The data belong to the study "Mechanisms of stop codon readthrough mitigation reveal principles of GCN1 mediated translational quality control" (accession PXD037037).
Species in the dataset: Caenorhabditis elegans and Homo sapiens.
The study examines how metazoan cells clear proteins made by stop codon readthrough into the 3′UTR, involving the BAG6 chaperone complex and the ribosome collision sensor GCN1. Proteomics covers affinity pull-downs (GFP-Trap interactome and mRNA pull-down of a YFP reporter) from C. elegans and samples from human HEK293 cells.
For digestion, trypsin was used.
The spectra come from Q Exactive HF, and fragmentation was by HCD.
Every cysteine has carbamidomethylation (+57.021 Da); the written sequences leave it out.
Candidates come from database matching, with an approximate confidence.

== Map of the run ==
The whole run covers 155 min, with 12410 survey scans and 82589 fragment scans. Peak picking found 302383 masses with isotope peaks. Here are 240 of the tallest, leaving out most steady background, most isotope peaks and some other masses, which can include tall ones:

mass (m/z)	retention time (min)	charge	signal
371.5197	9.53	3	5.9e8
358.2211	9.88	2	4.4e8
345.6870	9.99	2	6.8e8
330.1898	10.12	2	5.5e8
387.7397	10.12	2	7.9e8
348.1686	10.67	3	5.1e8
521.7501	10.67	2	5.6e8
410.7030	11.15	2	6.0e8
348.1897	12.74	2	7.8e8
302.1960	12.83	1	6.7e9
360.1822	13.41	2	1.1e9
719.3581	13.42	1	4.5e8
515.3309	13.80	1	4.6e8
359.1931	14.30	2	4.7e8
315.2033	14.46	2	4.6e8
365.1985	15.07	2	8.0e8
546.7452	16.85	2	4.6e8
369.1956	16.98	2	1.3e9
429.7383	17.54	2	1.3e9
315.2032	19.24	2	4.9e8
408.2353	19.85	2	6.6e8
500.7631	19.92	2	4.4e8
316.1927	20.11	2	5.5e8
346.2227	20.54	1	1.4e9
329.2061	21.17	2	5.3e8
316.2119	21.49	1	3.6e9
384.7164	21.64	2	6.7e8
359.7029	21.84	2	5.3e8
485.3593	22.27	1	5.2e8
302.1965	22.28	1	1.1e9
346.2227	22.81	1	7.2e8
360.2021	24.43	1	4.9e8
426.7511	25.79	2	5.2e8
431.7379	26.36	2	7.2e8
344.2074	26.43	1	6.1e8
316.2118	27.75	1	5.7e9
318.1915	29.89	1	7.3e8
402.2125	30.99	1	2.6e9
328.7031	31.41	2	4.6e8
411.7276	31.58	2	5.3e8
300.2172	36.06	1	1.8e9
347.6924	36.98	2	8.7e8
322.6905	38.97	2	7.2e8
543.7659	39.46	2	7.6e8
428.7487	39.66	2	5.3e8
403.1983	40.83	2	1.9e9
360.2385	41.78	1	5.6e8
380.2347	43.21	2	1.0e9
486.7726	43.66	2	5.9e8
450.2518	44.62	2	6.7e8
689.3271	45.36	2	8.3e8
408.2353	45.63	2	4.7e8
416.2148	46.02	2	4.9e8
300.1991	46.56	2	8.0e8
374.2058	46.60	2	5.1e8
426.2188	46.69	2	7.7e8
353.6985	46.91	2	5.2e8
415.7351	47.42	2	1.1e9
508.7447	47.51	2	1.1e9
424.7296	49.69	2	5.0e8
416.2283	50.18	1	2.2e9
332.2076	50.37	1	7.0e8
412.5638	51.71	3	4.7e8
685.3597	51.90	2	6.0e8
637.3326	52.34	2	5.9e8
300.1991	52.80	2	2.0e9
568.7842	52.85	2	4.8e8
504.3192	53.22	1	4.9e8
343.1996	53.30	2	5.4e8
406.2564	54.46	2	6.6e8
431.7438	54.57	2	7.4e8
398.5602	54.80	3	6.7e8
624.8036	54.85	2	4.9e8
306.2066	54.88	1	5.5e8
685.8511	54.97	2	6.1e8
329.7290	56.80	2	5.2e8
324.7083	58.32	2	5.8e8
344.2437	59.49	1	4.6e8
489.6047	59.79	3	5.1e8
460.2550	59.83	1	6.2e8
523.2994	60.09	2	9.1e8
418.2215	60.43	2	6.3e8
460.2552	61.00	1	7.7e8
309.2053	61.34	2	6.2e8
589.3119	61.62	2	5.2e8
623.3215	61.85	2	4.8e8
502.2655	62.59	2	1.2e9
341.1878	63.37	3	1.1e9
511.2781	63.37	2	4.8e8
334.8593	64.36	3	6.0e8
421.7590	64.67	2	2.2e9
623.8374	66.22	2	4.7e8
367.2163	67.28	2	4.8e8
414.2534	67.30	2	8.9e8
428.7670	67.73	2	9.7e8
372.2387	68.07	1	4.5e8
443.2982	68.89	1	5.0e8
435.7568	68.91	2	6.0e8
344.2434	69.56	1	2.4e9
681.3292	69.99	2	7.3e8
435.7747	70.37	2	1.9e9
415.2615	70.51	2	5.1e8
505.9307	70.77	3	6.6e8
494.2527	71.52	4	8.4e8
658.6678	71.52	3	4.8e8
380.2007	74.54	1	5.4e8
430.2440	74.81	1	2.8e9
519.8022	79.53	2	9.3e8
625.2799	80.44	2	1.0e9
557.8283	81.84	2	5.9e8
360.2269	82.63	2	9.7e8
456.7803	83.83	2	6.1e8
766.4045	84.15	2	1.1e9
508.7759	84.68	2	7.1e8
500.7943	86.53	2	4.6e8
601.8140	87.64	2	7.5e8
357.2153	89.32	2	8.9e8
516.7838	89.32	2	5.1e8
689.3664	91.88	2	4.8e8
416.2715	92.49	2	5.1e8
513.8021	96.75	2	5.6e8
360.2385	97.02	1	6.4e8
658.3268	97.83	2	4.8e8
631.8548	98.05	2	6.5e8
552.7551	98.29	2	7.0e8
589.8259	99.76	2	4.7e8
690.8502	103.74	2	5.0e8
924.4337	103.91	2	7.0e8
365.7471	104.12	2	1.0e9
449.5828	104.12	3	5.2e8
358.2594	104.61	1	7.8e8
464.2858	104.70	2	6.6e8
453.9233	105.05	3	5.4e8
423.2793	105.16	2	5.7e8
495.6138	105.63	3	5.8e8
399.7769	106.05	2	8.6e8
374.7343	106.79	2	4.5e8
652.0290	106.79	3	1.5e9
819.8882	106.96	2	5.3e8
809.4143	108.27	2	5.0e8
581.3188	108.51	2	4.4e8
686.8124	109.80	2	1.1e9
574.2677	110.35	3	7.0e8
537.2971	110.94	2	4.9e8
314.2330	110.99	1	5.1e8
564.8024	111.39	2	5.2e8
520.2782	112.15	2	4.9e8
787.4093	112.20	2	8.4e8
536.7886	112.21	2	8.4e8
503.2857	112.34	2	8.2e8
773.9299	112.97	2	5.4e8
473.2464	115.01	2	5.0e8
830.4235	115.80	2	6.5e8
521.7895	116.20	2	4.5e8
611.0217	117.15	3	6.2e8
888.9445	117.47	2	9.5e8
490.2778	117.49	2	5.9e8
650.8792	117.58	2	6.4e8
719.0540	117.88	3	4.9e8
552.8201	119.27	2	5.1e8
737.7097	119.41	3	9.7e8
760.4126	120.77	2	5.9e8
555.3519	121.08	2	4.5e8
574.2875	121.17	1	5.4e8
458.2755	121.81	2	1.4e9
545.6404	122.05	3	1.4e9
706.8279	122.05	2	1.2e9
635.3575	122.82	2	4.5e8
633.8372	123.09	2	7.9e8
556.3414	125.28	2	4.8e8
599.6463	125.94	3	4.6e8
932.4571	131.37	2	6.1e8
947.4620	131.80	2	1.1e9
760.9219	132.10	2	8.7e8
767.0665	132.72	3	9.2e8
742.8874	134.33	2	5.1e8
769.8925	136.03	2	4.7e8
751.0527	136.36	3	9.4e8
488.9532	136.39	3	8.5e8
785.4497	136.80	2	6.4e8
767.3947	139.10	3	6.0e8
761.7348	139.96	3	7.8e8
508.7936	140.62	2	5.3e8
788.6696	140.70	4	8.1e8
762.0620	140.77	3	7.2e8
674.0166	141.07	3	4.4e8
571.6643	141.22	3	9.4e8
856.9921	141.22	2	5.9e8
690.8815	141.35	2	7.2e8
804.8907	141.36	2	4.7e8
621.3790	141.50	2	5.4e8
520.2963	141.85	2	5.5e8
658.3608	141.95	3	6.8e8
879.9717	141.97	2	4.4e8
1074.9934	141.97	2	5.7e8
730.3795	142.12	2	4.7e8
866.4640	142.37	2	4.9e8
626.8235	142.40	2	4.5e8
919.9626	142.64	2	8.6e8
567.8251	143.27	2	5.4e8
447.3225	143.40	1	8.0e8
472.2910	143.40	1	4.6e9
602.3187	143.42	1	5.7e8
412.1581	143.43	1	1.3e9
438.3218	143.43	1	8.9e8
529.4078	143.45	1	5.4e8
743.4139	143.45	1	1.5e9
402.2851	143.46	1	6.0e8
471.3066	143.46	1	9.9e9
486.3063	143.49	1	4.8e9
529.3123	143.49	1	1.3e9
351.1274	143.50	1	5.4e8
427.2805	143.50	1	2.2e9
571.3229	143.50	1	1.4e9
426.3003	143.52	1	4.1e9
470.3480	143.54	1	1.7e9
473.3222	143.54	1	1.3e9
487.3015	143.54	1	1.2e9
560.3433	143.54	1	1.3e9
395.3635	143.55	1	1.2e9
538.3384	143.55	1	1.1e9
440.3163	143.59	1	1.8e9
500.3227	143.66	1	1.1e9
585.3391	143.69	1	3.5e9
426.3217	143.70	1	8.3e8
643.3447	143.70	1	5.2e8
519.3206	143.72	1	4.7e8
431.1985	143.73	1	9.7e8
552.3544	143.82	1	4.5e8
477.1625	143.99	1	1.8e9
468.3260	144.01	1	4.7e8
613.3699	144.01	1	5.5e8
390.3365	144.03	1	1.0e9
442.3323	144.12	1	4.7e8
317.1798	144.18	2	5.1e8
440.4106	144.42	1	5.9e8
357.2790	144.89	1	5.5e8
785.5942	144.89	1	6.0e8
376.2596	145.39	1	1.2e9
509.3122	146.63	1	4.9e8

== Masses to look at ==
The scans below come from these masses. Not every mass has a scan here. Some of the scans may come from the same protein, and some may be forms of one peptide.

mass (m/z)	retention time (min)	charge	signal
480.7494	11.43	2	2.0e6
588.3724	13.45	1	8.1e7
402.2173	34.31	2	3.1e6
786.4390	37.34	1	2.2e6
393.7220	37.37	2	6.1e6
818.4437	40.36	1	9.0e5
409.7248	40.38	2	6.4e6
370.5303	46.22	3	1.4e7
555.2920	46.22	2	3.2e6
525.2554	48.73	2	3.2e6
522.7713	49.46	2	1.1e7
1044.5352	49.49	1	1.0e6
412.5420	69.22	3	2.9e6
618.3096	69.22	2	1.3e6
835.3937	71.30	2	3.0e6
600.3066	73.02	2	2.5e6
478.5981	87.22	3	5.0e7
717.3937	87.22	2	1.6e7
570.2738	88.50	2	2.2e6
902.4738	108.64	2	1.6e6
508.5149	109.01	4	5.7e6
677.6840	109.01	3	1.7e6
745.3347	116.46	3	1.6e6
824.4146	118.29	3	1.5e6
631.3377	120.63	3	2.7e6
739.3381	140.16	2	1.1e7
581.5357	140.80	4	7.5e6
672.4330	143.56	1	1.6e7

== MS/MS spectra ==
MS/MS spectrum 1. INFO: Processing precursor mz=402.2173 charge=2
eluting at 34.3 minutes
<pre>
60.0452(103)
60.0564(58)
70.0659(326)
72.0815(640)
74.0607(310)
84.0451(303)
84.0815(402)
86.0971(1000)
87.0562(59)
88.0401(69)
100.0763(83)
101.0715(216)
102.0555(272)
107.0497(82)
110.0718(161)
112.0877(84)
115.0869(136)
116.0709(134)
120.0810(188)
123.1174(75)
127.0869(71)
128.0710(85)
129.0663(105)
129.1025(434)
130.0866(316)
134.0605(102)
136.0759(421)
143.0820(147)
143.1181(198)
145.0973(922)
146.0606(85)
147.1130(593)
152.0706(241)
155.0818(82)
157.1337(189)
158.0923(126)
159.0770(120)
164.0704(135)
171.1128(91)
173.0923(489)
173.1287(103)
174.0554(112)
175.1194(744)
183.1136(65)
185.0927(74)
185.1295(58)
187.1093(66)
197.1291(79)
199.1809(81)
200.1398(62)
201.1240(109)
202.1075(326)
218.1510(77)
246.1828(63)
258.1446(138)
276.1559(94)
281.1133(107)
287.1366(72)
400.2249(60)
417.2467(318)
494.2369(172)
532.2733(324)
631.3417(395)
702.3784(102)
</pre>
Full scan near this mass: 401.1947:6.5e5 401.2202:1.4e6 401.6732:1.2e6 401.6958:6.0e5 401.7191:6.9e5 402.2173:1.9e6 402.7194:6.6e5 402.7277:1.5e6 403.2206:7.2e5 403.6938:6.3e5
Fragment annotation:
immonium L/I: 86.0971
a2: 145.0973
y1: 175.1194
immonium V: 72.0815
b2: 173.0923
y5: 631.3417
y4: 532.2733
y3: 417.2467
a1: 74.0607
immonium E-18: 84.0451
immonium E: 102.0555
int AV-28: 143.1181
y1-17: 158.0923
y6: 702.3784
int AV: 171.1128
immonium R-17: 112.0877
b2-18: 155.0818
y2-17: 287.1366
immonium D: 88.0401
Candidate peptides: {"TAVDIER": 0.99}

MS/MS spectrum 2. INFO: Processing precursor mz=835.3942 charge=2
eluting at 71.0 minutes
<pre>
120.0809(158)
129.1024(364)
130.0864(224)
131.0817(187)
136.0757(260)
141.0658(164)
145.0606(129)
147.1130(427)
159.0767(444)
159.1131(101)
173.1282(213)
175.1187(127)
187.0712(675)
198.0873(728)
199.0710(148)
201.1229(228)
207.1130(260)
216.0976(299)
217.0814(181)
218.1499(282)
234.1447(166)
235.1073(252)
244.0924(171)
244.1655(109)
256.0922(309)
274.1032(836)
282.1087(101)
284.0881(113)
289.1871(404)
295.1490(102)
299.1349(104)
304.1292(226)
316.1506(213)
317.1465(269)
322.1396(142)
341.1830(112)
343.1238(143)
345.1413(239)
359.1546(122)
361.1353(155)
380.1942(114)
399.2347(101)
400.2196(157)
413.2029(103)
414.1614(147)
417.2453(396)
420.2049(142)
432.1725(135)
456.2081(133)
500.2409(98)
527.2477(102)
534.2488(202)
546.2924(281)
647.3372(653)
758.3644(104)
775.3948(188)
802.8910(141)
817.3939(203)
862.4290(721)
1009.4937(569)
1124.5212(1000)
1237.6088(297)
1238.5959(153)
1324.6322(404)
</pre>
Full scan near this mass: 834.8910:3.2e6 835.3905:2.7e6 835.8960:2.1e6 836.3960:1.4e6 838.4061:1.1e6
Fragment annotation:
y10: 1124.5212
int SGE: 274.1032
b3-18: 198.0873
y8: 862.4290
int GE: 187.0712
y6: 647.3372
y9: 1009.4937
b2: 159.0767
y1: 147.1130
y3: 289.1871
y12: 1324.6322
y4: 417.2453
y1-18: 129.1024
int SGE-18: 256.0922
b3: 216.0976
y11: 1237.6088
y2: 218.1499
y5: 546.2924
a4: 317.1465
int FS-28: 207.1130
int FS: 235.1073
b4: 345.1413
y2-17: 201.1229
y1-17: 130.0864
int SLD: 316.1506
y7: 775.3948
a2: 131.0817
int ES: 217.0814
b2-18: 141.0658
immonium F: 120.0809
y4-17: 400.2196
int SGES: 361.1353
int ES-18: 199.0710
b5-18: 414.1614
b5: 432.1725
int SG: 145.0606
int QTE: 359.1546
y7-17: 758.3644
b6-18: 527.2477
y4-18: 399.2347
Candidate peptides: {"ASGESLDFSQTEQAAK picked at isotope +1": 0.90, "AYSVNM[Oxidation]QNVLNADSK": 0.05}
The evidence is split between these peptides.

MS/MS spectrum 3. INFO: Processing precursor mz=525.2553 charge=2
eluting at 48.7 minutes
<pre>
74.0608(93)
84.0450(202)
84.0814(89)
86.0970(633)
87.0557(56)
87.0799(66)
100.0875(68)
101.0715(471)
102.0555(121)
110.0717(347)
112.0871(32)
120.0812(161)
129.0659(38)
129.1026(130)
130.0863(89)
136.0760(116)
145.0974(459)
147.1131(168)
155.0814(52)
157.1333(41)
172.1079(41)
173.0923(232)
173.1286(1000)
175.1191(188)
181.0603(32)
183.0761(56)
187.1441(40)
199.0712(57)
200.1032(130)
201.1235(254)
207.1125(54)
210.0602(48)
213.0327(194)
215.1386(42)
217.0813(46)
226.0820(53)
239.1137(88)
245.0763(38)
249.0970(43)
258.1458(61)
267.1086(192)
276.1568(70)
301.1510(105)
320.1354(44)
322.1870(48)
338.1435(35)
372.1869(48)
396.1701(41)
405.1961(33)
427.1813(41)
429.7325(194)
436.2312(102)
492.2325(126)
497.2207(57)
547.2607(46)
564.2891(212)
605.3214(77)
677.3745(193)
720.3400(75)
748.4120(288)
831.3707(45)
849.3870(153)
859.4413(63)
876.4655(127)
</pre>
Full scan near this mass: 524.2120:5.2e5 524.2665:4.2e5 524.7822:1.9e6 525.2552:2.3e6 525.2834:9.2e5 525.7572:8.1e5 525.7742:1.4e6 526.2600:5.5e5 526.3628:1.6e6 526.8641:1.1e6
Fragment annotation:
a2: 173.1286
immonium L/I: 86.0970
b2: 201.1235
immonium E-18: 84.0450
y1: 147.1131
y7: 849.3870
y1-18: 129.1026
y4: 492.2325
immonium E: 102.0555
y1-17: 130.0863
immonium K-17: 84.0814
y5: 605.3214
y6: 720.3400
y2: 276.1568
y2-18: 258.1458
y7-18: 831.3707
b4-18: 427.1813
y3: 405.1961
Candidate peptides: {"SLEDISEEK": 0.99}

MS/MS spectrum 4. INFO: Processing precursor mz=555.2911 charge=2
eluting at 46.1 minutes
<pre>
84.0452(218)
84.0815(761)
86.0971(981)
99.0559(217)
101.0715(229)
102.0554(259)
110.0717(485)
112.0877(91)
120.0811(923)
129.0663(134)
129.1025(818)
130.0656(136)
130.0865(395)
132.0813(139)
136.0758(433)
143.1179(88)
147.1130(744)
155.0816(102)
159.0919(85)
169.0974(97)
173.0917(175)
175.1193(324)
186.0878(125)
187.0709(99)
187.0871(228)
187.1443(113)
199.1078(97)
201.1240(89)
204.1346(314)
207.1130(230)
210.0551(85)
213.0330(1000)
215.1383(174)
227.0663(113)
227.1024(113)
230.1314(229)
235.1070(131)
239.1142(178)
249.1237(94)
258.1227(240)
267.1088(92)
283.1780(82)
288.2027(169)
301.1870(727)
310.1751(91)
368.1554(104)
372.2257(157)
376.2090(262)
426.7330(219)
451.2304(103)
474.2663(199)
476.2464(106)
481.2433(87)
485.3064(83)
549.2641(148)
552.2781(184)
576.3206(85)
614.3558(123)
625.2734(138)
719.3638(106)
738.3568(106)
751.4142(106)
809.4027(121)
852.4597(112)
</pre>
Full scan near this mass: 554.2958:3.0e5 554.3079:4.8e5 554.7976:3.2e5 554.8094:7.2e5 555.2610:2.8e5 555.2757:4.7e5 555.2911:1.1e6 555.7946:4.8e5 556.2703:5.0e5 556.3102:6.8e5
Fragment annotation:
immonium L/I: 86.0971
y1-18: 129.1025
immonium K-17: 84.0815
y1: 147.1130
y3: 301.1870
immonium H: 110.0717
y1-17: 130.0865
y2: 204.1346
y7(2+): 376.2090
immonium E: 102.0554
b2: 258.1227
a2: 230.1314
y8(2+): 426.7330
immonium E-18: 84.0452
y4: 372.2257
b5: 625.2734
y6: 614.3558
b7: 809.4027
y8: 852.4597
y7: 751.4142
b6: 738.3568
int THE: 368.1554
int HELA: 451.2304
int THEL: 481.2433
immonium W: 159.0919
y5: 485.3064
y3-18: 283.1780
Candidate peptides: {"AWTHELAPGK": 0.99}

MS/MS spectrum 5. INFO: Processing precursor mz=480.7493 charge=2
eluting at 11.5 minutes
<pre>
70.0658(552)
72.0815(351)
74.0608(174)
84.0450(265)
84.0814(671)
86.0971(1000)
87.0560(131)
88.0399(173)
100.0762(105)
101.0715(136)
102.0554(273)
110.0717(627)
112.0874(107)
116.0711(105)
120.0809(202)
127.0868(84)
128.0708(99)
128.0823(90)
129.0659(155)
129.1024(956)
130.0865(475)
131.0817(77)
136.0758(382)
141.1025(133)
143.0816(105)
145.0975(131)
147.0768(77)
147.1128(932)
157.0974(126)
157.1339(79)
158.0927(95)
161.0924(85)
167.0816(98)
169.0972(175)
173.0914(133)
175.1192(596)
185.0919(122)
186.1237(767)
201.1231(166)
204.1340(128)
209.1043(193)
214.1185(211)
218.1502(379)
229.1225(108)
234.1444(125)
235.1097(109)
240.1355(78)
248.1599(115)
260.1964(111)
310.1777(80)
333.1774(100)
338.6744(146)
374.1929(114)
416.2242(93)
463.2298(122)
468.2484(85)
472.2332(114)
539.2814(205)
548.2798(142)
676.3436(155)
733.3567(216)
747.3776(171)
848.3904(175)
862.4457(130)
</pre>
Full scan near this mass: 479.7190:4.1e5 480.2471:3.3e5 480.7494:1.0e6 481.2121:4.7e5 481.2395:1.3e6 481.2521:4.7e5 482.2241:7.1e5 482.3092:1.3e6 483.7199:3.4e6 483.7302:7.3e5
Fragment annotation:
y1-18: 129.1024
y1: 147.1128
a2: 186.1237
immonium K-17: 84.0814
immonium H: 110.0717
y1-17: 130.0865
immonium Y: 136.0758
immonium V: 72.0815
b2: 214.1185
y5: 539.2814
immonium T: 74.0608
y7: 747.3776
y6: 676.3436
y6(2+): 338.6744
a1: 87.0560
y2: 248.1599
y7(2+): 374.1929
p-17(2+): 472.2332
y4: 468.2484
Candidate peptides: {"NVAHAGYTK": 0.99}

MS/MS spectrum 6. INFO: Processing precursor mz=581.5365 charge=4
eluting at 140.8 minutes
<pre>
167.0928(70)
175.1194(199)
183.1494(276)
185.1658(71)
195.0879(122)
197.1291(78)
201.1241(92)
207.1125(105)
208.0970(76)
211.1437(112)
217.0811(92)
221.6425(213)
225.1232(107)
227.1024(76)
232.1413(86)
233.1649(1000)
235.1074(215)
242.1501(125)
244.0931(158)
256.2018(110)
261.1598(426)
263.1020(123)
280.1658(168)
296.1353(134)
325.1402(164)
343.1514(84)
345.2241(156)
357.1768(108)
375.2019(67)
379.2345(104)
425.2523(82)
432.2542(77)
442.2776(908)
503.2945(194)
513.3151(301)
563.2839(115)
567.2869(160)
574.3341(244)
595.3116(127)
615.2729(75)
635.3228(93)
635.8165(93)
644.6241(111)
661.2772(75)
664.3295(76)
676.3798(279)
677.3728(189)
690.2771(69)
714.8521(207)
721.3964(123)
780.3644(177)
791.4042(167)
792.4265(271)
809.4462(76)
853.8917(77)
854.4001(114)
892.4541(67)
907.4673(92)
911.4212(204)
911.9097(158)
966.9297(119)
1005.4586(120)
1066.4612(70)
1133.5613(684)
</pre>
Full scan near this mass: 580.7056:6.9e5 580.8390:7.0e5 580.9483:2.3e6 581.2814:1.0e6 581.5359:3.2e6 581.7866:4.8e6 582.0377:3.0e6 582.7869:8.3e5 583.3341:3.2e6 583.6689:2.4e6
Fragment annotation:
a2: 233.1649
y10: 1133.5613
b2: 261.1598
y7: 792.4265
y5: 574.3341
y13(2+): 714.8521
y16(2+): 911.4212
y4: 503.2945
y14(2+): 780.3644
y10(2+): 567.2869
int TGH: 296.1353
y6: 721.3964
y17-17(2+): 966.9297
y15(2+) 13C: 854.4001
int LQD: 357.1768
y11(2+): 635.8165
y8: 907.4673
y15(2+): 853.8917
y3: 432.2542
y12(2+): 664.3295
Candidate peptides: {"LFLQDFMTGHPEDAFAAERK": 0.99}

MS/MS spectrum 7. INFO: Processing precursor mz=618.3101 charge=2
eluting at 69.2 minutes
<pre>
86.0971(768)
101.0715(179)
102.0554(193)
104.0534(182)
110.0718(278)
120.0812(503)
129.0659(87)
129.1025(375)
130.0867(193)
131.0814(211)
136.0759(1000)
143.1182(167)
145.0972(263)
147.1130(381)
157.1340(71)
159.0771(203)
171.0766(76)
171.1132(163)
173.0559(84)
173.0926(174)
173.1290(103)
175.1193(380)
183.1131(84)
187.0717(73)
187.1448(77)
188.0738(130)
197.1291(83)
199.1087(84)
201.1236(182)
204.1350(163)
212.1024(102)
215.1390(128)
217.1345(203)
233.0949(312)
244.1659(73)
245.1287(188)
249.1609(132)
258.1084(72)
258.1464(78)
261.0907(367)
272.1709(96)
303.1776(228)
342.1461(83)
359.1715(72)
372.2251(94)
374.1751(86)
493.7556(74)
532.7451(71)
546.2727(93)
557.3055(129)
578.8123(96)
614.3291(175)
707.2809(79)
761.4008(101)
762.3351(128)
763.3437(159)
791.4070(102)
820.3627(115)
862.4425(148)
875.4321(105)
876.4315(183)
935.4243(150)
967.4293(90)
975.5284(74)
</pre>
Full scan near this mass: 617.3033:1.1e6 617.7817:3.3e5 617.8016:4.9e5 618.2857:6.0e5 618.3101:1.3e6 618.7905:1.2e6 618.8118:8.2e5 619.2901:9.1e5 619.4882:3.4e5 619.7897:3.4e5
Fragment annotation:
immonium L/I: 86.0971
immonium F: 120.0812
y1: 147.1130
y1-18: 129.1025
b2: 261.0907
a2: 233.0949
immonium H: 110.0718
immonium E: 102.0554
y1-17: 130.0867
immonium M: 104.0534
y8: 862.4425
y5: 557.3055
y7: 791.4070
b3: 374.1751
y9: 975.5284
Candidate peptides: {"MELASFHSVSK": 0.99}

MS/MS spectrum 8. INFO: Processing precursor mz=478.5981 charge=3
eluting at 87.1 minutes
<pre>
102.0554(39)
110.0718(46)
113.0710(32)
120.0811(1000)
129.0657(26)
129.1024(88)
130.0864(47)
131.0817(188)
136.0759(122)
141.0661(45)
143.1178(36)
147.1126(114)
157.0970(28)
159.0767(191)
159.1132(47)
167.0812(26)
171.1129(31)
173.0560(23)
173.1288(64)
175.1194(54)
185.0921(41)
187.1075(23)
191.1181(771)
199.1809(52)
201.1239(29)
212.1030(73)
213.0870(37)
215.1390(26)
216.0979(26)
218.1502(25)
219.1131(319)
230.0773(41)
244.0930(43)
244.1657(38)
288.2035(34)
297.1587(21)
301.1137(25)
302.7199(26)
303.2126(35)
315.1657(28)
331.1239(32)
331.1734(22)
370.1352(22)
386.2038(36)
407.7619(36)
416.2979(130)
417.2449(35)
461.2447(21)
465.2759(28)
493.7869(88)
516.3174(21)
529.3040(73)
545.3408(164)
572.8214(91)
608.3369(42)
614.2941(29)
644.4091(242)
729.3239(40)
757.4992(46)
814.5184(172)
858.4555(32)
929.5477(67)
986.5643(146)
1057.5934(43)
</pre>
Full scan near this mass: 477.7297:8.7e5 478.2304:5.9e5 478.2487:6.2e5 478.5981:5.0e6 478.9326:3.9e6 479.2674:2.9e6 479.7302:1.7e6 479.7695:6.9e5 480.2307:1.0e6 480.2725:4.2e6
Fragment annotation:
immonium F: 120.0811
a2: 191.1181
b2: 219.1131
y5: 644.4091
int AS: 159.0767
int AS-28: 131.0817
y7: 814.5184
y4: 545.3408
y9: 986.5643
y3: 416.2979
y1: 147.1126
y11(2+): 572.8214
y1-18: 129.1024
y9(2+): 493.7869
y10(2+): 529.3040
y8: 929.5477
y1-17: 130.0864
y6: 757.4992
int AS-18: 141.0661
int AGD: 244.0930
y10: 1057.5934
y12(2+): 608.3369
int GDG: 230.0773
immonium E: 102.0554
int GL-28: 143.1178
y7(2+): 407.7619
y2: 303.2126
int SAGD: 331.1239
int GL: 171.1129
y8(2+): 465.2759
int AG: 129.0657
int SAG: 216.0979
int AGDG: 301.1137
int GD: 173.0560
Candidate peptides: {"AFASAGDGLVELRK": 0.99}

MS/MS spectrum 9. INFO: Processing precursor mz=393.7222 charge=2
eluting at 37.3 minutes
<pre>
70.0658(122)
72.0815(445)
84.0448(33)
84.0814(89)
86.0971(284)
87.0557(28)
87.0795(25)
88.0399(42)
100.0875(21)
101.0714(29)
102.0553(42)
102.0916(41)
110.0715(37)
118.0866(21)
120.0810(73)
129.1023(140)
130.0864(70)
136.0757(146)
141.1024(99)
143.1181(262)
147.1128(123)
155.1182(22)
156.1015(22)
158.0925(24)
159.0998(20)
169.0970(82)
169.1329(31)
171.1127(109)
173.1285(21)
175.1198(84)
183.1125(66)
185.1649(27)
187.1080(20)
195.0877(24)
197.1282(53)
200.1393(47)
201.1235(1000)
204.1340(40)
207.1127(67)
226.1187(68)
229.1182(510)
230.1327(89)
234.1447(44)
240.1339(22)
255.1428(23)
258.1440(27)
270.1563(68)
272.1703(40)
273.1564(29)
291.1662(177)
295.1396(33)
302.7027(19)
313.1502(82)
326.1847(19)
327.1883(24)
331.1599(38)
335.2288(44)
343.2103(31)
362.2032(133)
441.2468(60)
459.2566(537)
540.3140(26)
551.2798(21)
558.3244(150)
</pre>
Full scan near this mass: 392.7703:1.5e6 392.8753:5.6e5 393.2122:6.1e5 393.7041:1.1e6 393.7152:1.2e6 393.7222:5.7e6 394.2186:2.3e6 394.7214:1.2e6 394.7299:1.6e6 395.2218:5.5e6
Fragment annotation:
a2: 201.1235
y5: 459.2566
b2: 229.1182
immonium V: 72.0815
immonium L/I: 86.0971
y3: 291.1662
y6: 558.3244
y1-18: 129.1023
y4: 362.2032
y1: 147.1128
immonium P: 70.0658
int PA-28: 141.1024
y5(2+): 230.1327
immonium K-17: 84.0814
int PAGS: 313.1502
int PA: 169.0970
y1-17: 130.0864
int PAG: 226.1187
y5-18: 441.2468
int VP: 197.1282
y2: 234.1447
a1: 88.0399
int VP-28: 169.1329
y3-18: 273.1564
y6-18: 540.3140
Candidate peptides: {"DLVPAGSK": 0.95}

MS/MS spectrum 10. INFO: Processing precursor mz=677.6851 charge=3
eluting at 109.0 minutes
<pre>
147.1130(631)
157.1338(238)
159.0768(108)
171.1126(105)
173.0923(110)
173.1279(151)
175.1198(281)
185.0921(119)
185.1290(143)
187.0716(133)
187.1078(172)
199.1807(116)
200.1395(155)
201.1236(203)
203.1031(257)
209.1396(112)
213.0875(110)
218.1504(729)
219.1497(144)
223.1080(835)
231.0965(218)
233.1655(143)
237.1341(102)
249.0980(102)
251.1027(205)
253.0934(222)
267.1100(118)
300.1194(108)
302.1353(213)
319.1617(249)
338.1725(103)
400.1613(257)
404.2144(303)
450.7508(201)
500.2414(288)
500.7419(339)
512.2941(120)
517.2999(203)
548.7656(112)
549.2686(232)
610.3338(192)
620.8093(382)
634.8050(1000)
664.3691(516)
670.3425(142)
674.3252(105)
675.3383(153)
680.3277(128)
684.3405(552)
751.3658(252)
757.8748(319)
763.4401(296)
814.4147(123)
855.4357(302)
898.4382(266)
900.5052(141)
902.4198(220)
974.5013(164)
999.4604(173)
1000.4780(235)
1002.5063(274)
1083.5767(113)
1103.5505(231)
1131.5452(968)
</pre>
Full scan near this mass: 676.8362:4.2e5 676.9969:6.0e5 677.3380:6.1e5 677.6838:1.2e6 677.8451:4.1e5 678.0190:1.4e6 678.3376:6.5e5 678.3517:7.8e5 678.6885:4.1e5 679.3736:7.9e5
Fragment annotation:
b12(2+): 634.8050
b11: 1131.5452
y2: 218.1504
y1: 147.1130
b13(2+): 684.3405
y6: 664.3691
b14(2+): 757.8748
y4: 404.2144
b9: 855.4357
y7: 763.4401
b10: 1002.5063
b17-18(2+): 898.4382
a2: 157.1338
a11: 1103.5505
y2-17: 201.1236
y5: 517.2999
y8(2+): 450.7508
b6: 610.3338
a10: 974.5013
y2-18: 200.1395
b13-18(2+): 675.3383
b2: 185.1290
y8: 900.5052
int GE: 187.0716
b15(2+): 814.4147
int PD-28: 185.0921
int EH: 267.1100
int HV-28: 209.1396
int PD: 213.0875
int GE-28: 159.0768
int LG: 171.1126
int EH-18: 249.0980
int HV: 237.1341
Candidate peptides: {"ALGRPDTSGFEHVFIGEAK": 0.99}

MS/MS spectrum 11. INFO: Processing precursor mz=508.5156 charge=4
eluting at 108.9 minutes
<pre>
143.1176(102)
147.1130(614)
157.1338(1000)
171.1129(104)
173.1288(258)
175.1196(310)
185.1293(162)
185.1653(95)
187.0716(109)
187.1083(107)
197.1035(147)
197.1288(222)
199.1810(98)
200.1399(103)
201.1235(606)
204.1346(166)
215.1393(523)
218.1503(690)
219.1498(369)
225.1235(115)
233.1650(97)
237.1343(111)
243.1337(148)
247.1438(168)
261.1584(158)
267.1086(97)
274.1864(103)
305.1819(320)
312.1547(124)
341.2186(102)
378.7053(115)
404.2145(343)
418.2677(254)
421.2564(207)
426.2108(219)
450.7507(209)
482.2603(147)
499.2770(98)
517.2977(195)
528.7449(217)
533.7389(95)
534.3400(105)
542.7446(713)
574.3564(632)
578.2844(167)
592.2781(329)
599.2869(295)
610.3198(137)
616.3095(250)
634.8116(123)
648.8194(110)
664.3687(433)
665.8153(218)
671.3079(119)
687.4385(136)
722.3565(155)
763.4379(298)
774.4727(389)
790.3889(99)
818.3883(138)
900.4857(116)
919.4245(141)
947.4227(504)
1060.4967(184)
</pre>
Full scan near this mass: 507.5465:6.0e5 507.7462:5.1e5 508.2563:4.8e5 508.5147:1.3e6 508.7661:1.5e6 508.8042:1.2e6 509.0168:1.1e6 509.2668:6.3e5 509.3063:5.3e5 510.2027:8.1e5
Same neutral mass as scan 10, in a different charge state and at about the same time. Shared peaks include scan 10's y1, y2, y4, y5, y6, y7, y8 and y8(2+).
Fragment annotation:
a2: 157.1338
y2: 218.1503
y1: 147.1130
y2-17: 201.1235
y6: 664.3687
y4: 404.2145
y7: 763.4379
y17(3+): 616.3095
int GRPD: 426.2108
y8(2+): 450.7507
y5: 517.2977
b2: 185.1293
b12(2+): 634.8116
y8: 900.4857
y2-18: 200.1399
Candidate peptides: {"ALGRPDTSGFEHVFIGEAK": 0.99}
Looks chimeric with: ELSLGVITGK/2 at m/z 508.81, with y2 204.1346, b2 243.1337, y3 305.1819, y4 418.2677, y6 574.3564, y7 687.4385, y8 774.4727

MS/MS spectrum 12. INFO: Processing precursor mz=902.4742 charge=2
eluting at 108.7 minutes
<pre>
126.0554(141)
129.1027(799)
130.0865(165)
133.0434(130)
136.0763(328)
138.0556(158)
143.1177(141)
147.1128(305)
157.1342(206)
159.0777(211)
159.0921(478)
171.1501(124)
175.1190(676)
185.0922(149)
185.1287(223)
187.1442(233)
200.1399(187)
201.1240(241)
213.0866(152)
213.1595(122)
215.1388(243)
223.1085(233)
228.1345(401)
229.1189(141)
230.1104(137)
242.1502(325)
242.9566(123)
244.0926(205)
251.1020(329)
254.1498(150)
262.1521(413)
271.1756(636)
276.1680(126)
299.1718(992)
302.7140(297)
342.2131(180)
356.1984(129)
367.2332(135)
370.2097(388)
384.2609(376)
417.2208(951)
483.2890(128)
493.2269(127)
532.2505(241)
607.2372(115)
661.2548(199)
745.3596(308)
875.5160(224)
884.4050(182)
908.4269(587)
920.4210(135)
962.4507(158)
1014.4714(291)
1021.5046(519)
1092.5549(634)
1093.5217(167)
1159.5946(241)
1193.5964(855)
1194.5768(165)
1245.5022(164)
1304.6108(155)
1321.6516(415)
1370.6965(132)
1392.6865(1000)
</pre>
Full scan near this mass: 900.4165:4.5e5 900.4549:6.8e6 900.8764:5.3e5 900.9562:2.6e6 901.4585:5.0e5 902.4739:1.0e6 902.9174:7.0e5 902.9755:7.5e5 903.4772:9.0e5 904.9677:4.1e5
Fragment annotation:
y13: 1392.6865
b4: 299.1718
y4: 417.2208
y11: 1193.5964
y1: 175.1190
a4: 271.1756
y8: 908.4269
y9: 1021.5046
y12: 1321.6516
int GGI: 228.1345
int GIAQ: 370.2097
immonium Y: 136.0763
b3: 242.1502
y7: 745.3596
y5: 532.2505
b2: 185.1287
a2: 157.1342
b14-17: 1370.6965
b6: 483.2890
Candidate peptides: {"IAGGIAQTALYNVDGGQR": 0.99}

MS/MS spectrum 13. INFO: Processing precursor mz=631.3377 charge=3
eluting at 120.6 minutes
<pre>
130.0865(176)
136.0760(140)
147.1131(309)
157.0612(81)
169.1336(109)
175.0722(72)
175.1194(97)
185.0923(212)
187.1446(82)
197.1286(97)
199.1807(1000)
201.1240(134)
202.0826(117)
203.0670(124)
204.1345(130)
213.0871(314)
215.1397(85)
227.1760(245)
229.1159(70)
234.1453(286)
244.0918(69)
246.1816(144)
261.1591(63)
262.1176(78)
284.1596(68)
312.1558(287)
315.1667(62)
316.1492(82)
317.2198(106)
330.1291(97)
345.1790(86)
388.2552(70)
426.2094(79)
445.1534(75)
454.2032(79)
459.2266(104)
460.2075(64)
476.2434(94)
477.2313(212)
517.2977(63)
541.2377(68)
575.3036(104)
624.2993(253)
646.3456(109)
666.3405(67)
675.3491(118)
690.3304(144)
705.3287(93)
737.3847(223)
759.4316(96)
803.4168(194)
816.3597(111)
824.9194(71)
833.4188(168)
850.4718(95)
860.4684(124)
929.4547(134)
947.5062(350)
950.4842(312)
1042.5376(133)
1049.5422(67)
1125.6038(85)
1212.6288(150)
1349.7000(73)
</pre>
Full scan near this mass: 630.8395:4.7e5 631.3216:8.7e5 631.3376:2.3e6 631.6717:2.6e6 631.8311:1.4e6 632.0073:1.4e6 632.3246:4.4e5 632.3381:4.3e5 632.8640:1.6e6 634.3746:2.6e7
Fragment annotation:
a2: 199.1807
y1: 147.1131
y2: 234.1453
y5: 624.2993
b2: 227.1760
y6: 737.3847
y4: 477.2313
y1-17: 130.0865
y14(2+): 833.4188
y10: 1212.6288
b9: 1042.5376
y11(2+): 675.3491
y4-18: 459.2266
int IT-18: 197.1286
y7: 850.4718
y3-18: 345.1790
y9: 1125.6038
int IT: 215.1397
int IT-28: 187.1446
int TSQH: 454.2032
int FN: 262.1176
y11: 1349.7000
int NE: 244.0918
y11-18(2+): 666.3405
y4-17: 460.2075
int LF: 261.1591
Candidate peptides: {"IITSQHSFQILFNESK": 0.99}
Looks chimeric with: SDISTLEEALGK/2 at m/z 631.83, with b2 203.0670, y2 204.1345, b3 316.1492, y3 317.2198, y4 388.2552, y5 517.2977, y6 646.3456, y7 759.4316, y9 947.5062

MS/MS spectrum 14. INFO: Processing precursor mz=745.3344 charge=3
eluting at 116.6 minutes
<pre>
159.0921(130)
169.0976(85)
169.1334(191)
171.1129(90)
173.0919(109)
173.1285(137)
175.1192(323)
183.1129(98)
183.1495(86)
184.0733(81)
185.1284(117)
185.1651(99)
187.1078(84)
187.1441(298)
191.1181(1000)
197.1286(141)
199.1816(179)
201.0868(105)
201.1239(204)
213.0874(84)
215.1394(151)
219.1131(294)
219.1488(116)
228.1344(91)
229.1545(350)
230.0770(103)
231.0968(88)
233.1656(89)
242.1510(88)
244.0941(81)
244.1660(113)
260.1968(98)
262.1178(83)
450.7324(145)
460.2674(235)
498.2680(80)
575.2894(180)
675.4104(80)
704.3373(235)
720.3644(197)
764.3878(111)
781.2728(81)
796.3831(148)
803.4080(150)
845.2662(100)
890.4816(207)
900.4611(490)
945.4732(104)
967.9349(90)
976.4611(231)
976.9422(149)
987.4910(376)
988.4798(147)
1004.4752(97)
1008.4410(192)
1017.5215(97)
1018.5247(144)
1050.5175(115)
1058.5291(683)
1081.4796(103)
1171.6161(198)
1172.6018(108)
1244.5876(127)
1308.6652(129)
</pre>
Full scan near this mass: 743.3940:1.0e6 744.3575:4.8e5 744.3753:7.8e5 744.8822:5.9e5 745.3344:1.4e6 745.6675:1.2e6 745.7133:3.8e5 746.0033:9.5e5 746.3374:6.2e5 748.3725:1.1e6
Fragment annotation:
a2: 191.1181
y9: 1058.5291
y7: 900.4611
y8: 987.4910
y1: 175.1192
b2: 219.1131
y3: 460.2674
y5: 704.3373
y10: 1171.6161
y17(2+): 1008.4410
int PV-28: 169.1334
y4: 575.2894
y6: 803.4080
y7(2+): 450.7324
int PV: 197.1286
immonium W: 159.0921
y11: 1308.6652
int IA: 185.1284
int ND: 230.0770
int FN: 262.1178
Candidate peptides: {"AFNDDM[Oxidation]SEHIASPVEDVWR": 0.98}

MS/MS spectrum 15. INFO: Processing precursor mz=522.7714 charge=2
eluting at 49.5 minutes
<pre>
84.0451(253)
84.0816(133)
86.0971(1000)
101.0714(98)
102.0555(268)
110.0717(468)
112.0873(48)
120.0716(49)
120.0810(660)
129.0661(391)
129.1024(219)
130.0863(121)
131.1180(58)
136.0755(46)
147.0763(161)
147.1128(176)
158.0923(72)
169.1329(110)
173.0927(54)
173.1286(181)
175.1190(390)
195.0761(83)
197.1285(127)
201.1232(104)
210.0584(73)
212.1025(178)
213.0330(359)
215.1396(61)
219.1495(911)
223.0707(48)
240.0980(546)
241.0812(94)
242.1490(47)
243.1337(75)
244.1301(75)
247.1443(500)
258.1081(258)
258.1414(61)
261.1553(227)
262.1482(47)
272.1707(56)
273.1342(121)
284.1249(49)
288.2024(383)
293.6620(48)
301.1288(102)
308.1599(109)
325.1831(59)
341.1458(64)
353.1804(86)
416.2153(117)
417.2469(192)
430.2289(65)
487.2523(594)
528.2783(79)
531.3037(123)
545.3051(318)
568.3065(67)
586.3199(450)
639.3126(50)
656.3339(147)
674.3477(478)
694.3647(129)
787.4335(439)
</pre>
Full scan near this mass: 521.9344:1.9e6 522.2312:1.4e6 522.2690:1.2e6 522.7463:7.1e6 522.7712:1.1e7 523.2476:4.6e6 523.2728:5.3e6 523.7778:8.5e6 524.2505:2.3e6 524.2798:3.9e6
Fragment annotation:
immonium L/I: 86.0971
b2-18: 240.0980
y5: 674.3477
y6: 787.4335
y1: 175.1190
y2: 288.2024
y4: 545.3051
a1: 102.0555
b2: 258.1081
immonium E-18: 84.0451
y3: 417.2469
y5-18: 656.3339
immonium Q: 101.0714
b2-17: 241.0812
b3-18: 353.1804
y4-17: 528.2783
y1-17: 158.0923
immonium R-17: 112.0873
Candidate peptides: {"EQIEQELR": 0.99}

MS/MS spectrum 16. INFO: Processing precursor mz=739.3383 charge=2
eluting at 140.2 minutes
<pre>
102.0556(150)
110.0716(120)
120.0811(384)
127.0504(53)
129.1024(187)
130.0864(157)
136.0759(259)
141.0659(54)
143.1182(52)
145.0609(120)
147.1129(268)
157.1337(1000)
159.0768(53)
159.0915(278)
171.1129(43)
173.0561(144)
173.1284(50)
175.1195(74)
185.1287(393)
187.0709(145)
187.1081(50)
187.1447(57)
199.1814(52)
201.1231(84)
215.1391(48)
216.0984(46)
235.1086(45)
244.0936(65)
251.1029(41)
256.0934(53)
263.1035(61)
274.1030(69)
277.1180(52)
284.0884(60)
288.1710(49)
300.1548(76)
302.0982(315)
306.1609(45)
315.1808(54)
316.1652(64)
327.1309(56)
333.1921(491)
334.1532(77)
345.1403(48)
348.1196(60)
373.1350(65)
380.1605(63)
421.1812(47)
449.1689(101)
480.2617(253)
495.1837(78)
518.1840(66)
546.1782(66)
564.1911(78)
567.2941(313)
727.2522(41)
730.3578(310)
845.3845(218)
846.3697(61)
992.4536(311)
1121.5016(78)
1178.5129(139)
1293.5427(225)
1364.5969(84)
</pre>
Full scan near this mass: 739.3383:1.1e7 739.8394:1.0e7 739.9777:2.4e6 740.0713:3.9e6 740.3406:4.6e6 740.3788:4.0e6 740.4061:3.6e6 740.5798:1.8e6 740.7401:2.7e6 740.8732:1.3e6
Fragment annotation: none made
Candidate peptides: not identified

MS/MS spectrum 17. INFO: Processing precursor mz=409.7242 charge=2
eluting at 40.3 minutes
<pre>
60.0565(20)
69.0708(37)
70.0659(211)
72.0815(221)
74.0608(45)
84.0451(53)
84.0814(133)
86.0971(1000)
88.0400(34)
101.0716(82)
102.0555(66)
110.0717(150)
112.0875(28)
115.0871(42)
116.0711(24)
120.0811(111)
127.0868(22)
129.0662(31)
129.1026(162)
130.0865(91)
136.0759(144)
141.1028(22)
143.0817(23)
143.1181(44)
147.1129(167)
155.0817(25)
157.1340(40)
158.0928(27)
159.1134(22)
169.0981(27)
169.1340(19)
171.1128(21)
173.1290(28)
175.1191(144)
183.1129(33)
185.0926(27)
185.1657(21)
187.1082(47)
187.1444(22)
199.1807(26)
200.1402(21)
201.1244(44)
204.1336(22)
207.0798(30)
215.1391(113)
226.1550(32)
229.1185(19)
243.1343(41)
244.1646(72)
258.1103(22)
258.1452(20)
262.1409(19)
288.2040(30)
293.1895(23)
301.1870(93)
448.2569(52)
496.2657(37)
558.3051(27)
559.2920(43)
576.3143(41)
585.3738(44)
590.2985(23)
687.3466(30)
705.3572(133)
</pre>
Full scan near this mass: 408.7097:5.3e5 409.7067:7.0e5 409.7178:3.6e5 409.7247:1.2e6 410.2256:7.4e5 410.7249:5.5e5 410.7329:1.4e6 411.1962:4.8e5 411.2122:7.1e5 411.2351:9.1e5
Fragment annotation:
immonium L/I: 86.0971
immonium P: 70.0659
y1: 147.1129
y1-18: 129.1026
immonium K-17: 84.0814
y6: 705.3572
a2: 215.1391
immonium F: 120.0811
y3: 301.1870
y1-17: 130.0865
immonium Q: 101.0716
y2: 244.1646
immonium E: 102.0555
immonium E-18: 84.0451
y4: 448.2569
y5-17: 559.2920
b2: 243.1343
y5: 576.3143
y2-18: 226.1550
y6-18: 687.3466
int GP: 155.0817
int EQ: 258.1103
int GP-28: 127.0868
Candidate peptides: {"IEQFGPK": 0.99}

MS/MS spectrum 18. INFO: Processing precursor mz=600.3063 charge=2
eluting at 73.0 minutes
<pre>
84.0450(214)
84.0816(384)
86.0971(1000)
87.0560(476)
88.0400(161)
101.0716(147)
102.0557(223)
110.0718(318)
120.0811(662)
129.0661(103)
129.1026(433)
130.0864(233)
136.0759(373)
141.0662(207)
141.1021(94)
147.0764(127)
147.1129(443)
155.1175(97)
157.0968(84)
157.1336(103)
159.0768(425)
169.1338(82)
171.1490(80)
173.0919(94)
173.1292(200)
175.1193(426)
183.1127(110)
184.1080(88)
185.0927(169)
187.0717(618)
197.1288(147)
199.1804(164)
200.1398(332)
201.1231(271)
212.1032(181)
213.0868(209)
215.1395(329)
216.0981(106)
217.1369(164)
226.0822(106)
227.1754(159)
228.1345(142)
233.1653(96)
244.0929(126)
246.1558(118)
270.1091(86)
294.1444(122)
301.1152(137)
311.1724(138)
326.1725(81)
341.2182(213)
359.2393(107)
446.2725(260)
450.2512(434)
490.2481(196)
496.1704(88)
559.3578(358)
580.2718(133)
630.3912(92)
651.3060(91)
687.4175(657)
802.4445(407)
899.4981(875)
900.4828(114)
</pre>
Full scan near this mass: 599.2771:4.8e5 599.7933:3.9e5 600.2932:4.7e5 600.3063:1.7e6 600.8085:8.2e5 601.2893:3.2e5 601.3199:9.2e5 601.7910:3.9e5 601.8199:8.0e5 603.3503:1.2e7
Fragment annotation:
immonium L/I: 86.0971
y9: 899.4981
y7: 687.4175
b2: 187.0717
immonium N: 87.0560
y9(2+): 450.2512
y1: 175.1193
a2: 159.0768
y8: 802.4445
y5: 559.3578
y4: 446.2725
immonium E: 102.0557
immonium E-18: 84.0450
immonium D: 88.0400
b3: 301.1152
int DGA: 244.0929
y2: 246.1558
y3: 359.2393
y6: 630.3912
b5-17: 496.1704
int PDG: 270.1091
Candidate peptides: {"GENPDGALSLAR": 0.99}

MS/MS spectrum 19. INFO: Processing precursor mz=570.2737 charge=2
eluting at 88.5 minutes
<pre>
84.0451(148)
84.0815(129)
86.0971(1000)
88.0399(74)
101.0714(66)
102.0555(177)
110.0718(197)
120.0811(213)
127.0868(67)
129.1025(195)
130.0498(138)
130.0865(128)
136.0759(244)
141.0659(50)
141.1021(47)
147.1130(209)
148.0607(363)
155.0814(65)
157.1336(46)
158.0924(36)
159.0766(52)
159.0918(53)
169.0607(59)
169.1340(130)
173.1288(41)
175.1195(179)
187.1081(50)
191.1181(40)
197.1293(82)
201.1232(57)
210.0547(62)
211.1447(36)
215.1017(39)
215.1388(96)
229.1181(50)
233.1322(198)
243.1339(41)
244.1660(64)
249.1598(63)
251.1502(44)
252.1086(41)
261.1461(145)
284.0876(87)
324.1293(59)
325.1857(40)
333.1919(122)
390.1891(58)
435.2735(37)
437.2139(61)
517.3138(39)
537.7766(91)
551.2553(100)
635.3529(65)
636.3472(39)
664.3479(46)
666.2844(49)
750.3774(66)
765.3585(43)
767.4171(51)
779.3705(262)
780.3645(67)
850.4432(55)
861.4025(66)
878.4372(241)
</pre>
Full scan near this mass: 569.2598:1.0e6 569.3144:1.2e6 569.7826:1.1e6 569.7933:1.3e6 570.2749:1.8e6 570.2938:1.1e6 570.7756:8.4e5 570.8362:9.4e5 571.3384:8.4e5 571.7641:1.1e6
Fragment annotation:
immonium L/I: 86.0971
immonium Y: 136.0759
y1: 147.1130
y1-18: 129.1025
a1: 102.0555
immonium E-18: 84.0451
immonium K-17: 84.0815
y1-17: 130.0865
y2: 333.1919
b3-18: 284.0876
immonium D: 88.0399
y6-17: 750.3774
b2-18: 169.0607
immonium W: 159.0918
a2: 159.0766
y6: 767.4171
y4: 517.3138
Candidate peptides: {"EGDASYALWK": 0.75, "something else": 0.25}

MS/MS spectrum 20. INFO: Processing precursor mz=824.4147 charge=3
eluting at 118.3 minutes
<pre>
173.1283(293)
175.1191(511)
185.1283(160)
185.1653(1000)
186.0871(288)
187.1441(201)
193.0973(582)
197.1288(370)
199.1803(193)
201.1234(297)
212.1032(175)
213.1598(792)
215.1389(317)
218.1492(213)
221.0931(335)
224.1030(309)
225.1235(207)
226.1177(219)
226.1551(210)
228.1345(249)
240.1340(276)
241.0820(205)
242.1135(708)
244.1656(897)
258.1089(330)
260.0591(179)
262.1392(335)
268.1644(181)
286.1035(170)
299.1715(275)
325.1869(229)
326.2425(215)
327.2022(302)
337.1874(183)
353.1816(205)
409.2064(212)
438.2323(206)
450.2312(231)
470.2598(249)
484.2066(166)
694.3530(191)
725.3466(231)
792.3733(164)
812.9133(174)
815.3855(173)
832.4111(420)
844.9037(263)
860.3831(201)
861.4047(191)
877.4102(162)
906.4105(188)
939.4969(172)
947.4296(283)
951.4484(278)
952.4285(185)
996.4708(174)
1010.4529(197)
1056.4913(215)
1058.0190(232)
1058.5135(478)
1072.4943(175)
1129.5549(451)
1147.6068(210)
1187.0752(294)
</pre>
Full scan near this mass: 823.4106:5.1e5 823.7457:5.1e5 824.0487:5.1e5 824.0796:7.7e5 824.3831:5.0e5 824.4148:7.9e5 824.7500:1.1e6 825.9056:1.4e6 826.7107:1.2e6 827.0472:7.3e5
Fragment annotation: none made
Candidate peptides: no confident match

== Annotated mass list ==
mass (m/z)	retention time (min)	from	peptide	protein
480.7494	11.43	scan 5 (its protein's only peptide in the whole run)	NVAHAGYTK	glh-2 (rests on one peptide)
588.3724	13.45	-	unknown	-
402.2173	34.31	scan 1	TAVDIER	tag-273
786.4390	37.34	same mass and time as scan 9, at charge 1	DLVPAGSK	mca-2
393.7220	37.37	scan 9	DLVPAGSK	mca-2
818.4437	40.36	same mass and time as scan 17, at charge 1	IEQFGPK	mca-2
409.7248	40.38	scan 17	IEQFGPK	mca-2
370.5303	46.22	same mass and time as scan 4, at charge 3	AWTHELAPGK	C07D8.6
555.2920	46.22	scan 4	AWTHELAPGK	C07D8.6
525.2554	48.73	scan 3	SLEDISEEK	nsun-2
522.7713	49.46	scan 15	EQIEQELR	mup-2
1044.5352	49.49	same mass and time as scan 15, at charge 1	EQIEQELR	mup-2
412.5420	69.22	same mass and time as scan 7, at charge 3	MELASFHSVSK	C32F10.8
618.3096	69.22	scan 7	MELASFHSVSK	C32F10.8
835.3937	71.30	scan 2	ASGESLDFSQTEQAAK picked at isotope +1	-
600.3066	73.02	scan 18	GENPDGALSLAR	psf-3
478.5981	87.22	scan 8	AFASAGDGLVELRK	phb-1
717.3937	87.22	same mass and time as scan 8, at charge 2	AFASAGDGLVELRK	phb-1
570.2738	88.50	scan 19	EGDASYALWK (uncertain)	C32F10.8, if the peptide is right
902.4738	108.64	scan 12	IAGGIAQTALYNVDGGQR	phb-1
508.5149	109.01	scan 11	ALGRPDTSGFEHVFIGEAK	endu-1
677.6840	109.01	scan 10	ALGRPDTSGFEHVFIGEAK	endu-1
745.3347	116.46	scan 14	AFNDDM[Oxidation]SEHIASPVEDVWR	C07D8.6
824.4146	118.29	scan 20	unknown	-
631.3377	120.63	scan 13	IITSQHSFQILFNESK	Galectin (Q9UA61)
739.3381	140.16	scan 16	unknown	-
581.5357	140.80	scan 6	LFLQDFMTGHPEDAFAAERK	C07D8.6
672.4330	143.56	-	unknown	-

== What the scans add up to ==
- Scans 4, 6 and 14: 3 peptides of NADP-dependent oxidoreductase domain-containing protein (C07D8.6, P91020). These scans cover residues 82-91, 118-136 and 298-317 of its 317 residues.
- Scans 8 and 12: 2 peptides of Mitochondrial prohibitin complex protein 1 (phb-1, Q9BKU4). These scans cover residues 21-38 and 230-243 of its 275 residues.
- Scans 9 and 17: 2 peptides of Calcium-transporting ATPase (mca-2, O76833). These scans cover residues 571-577 and 604-611 of its 1158 residues.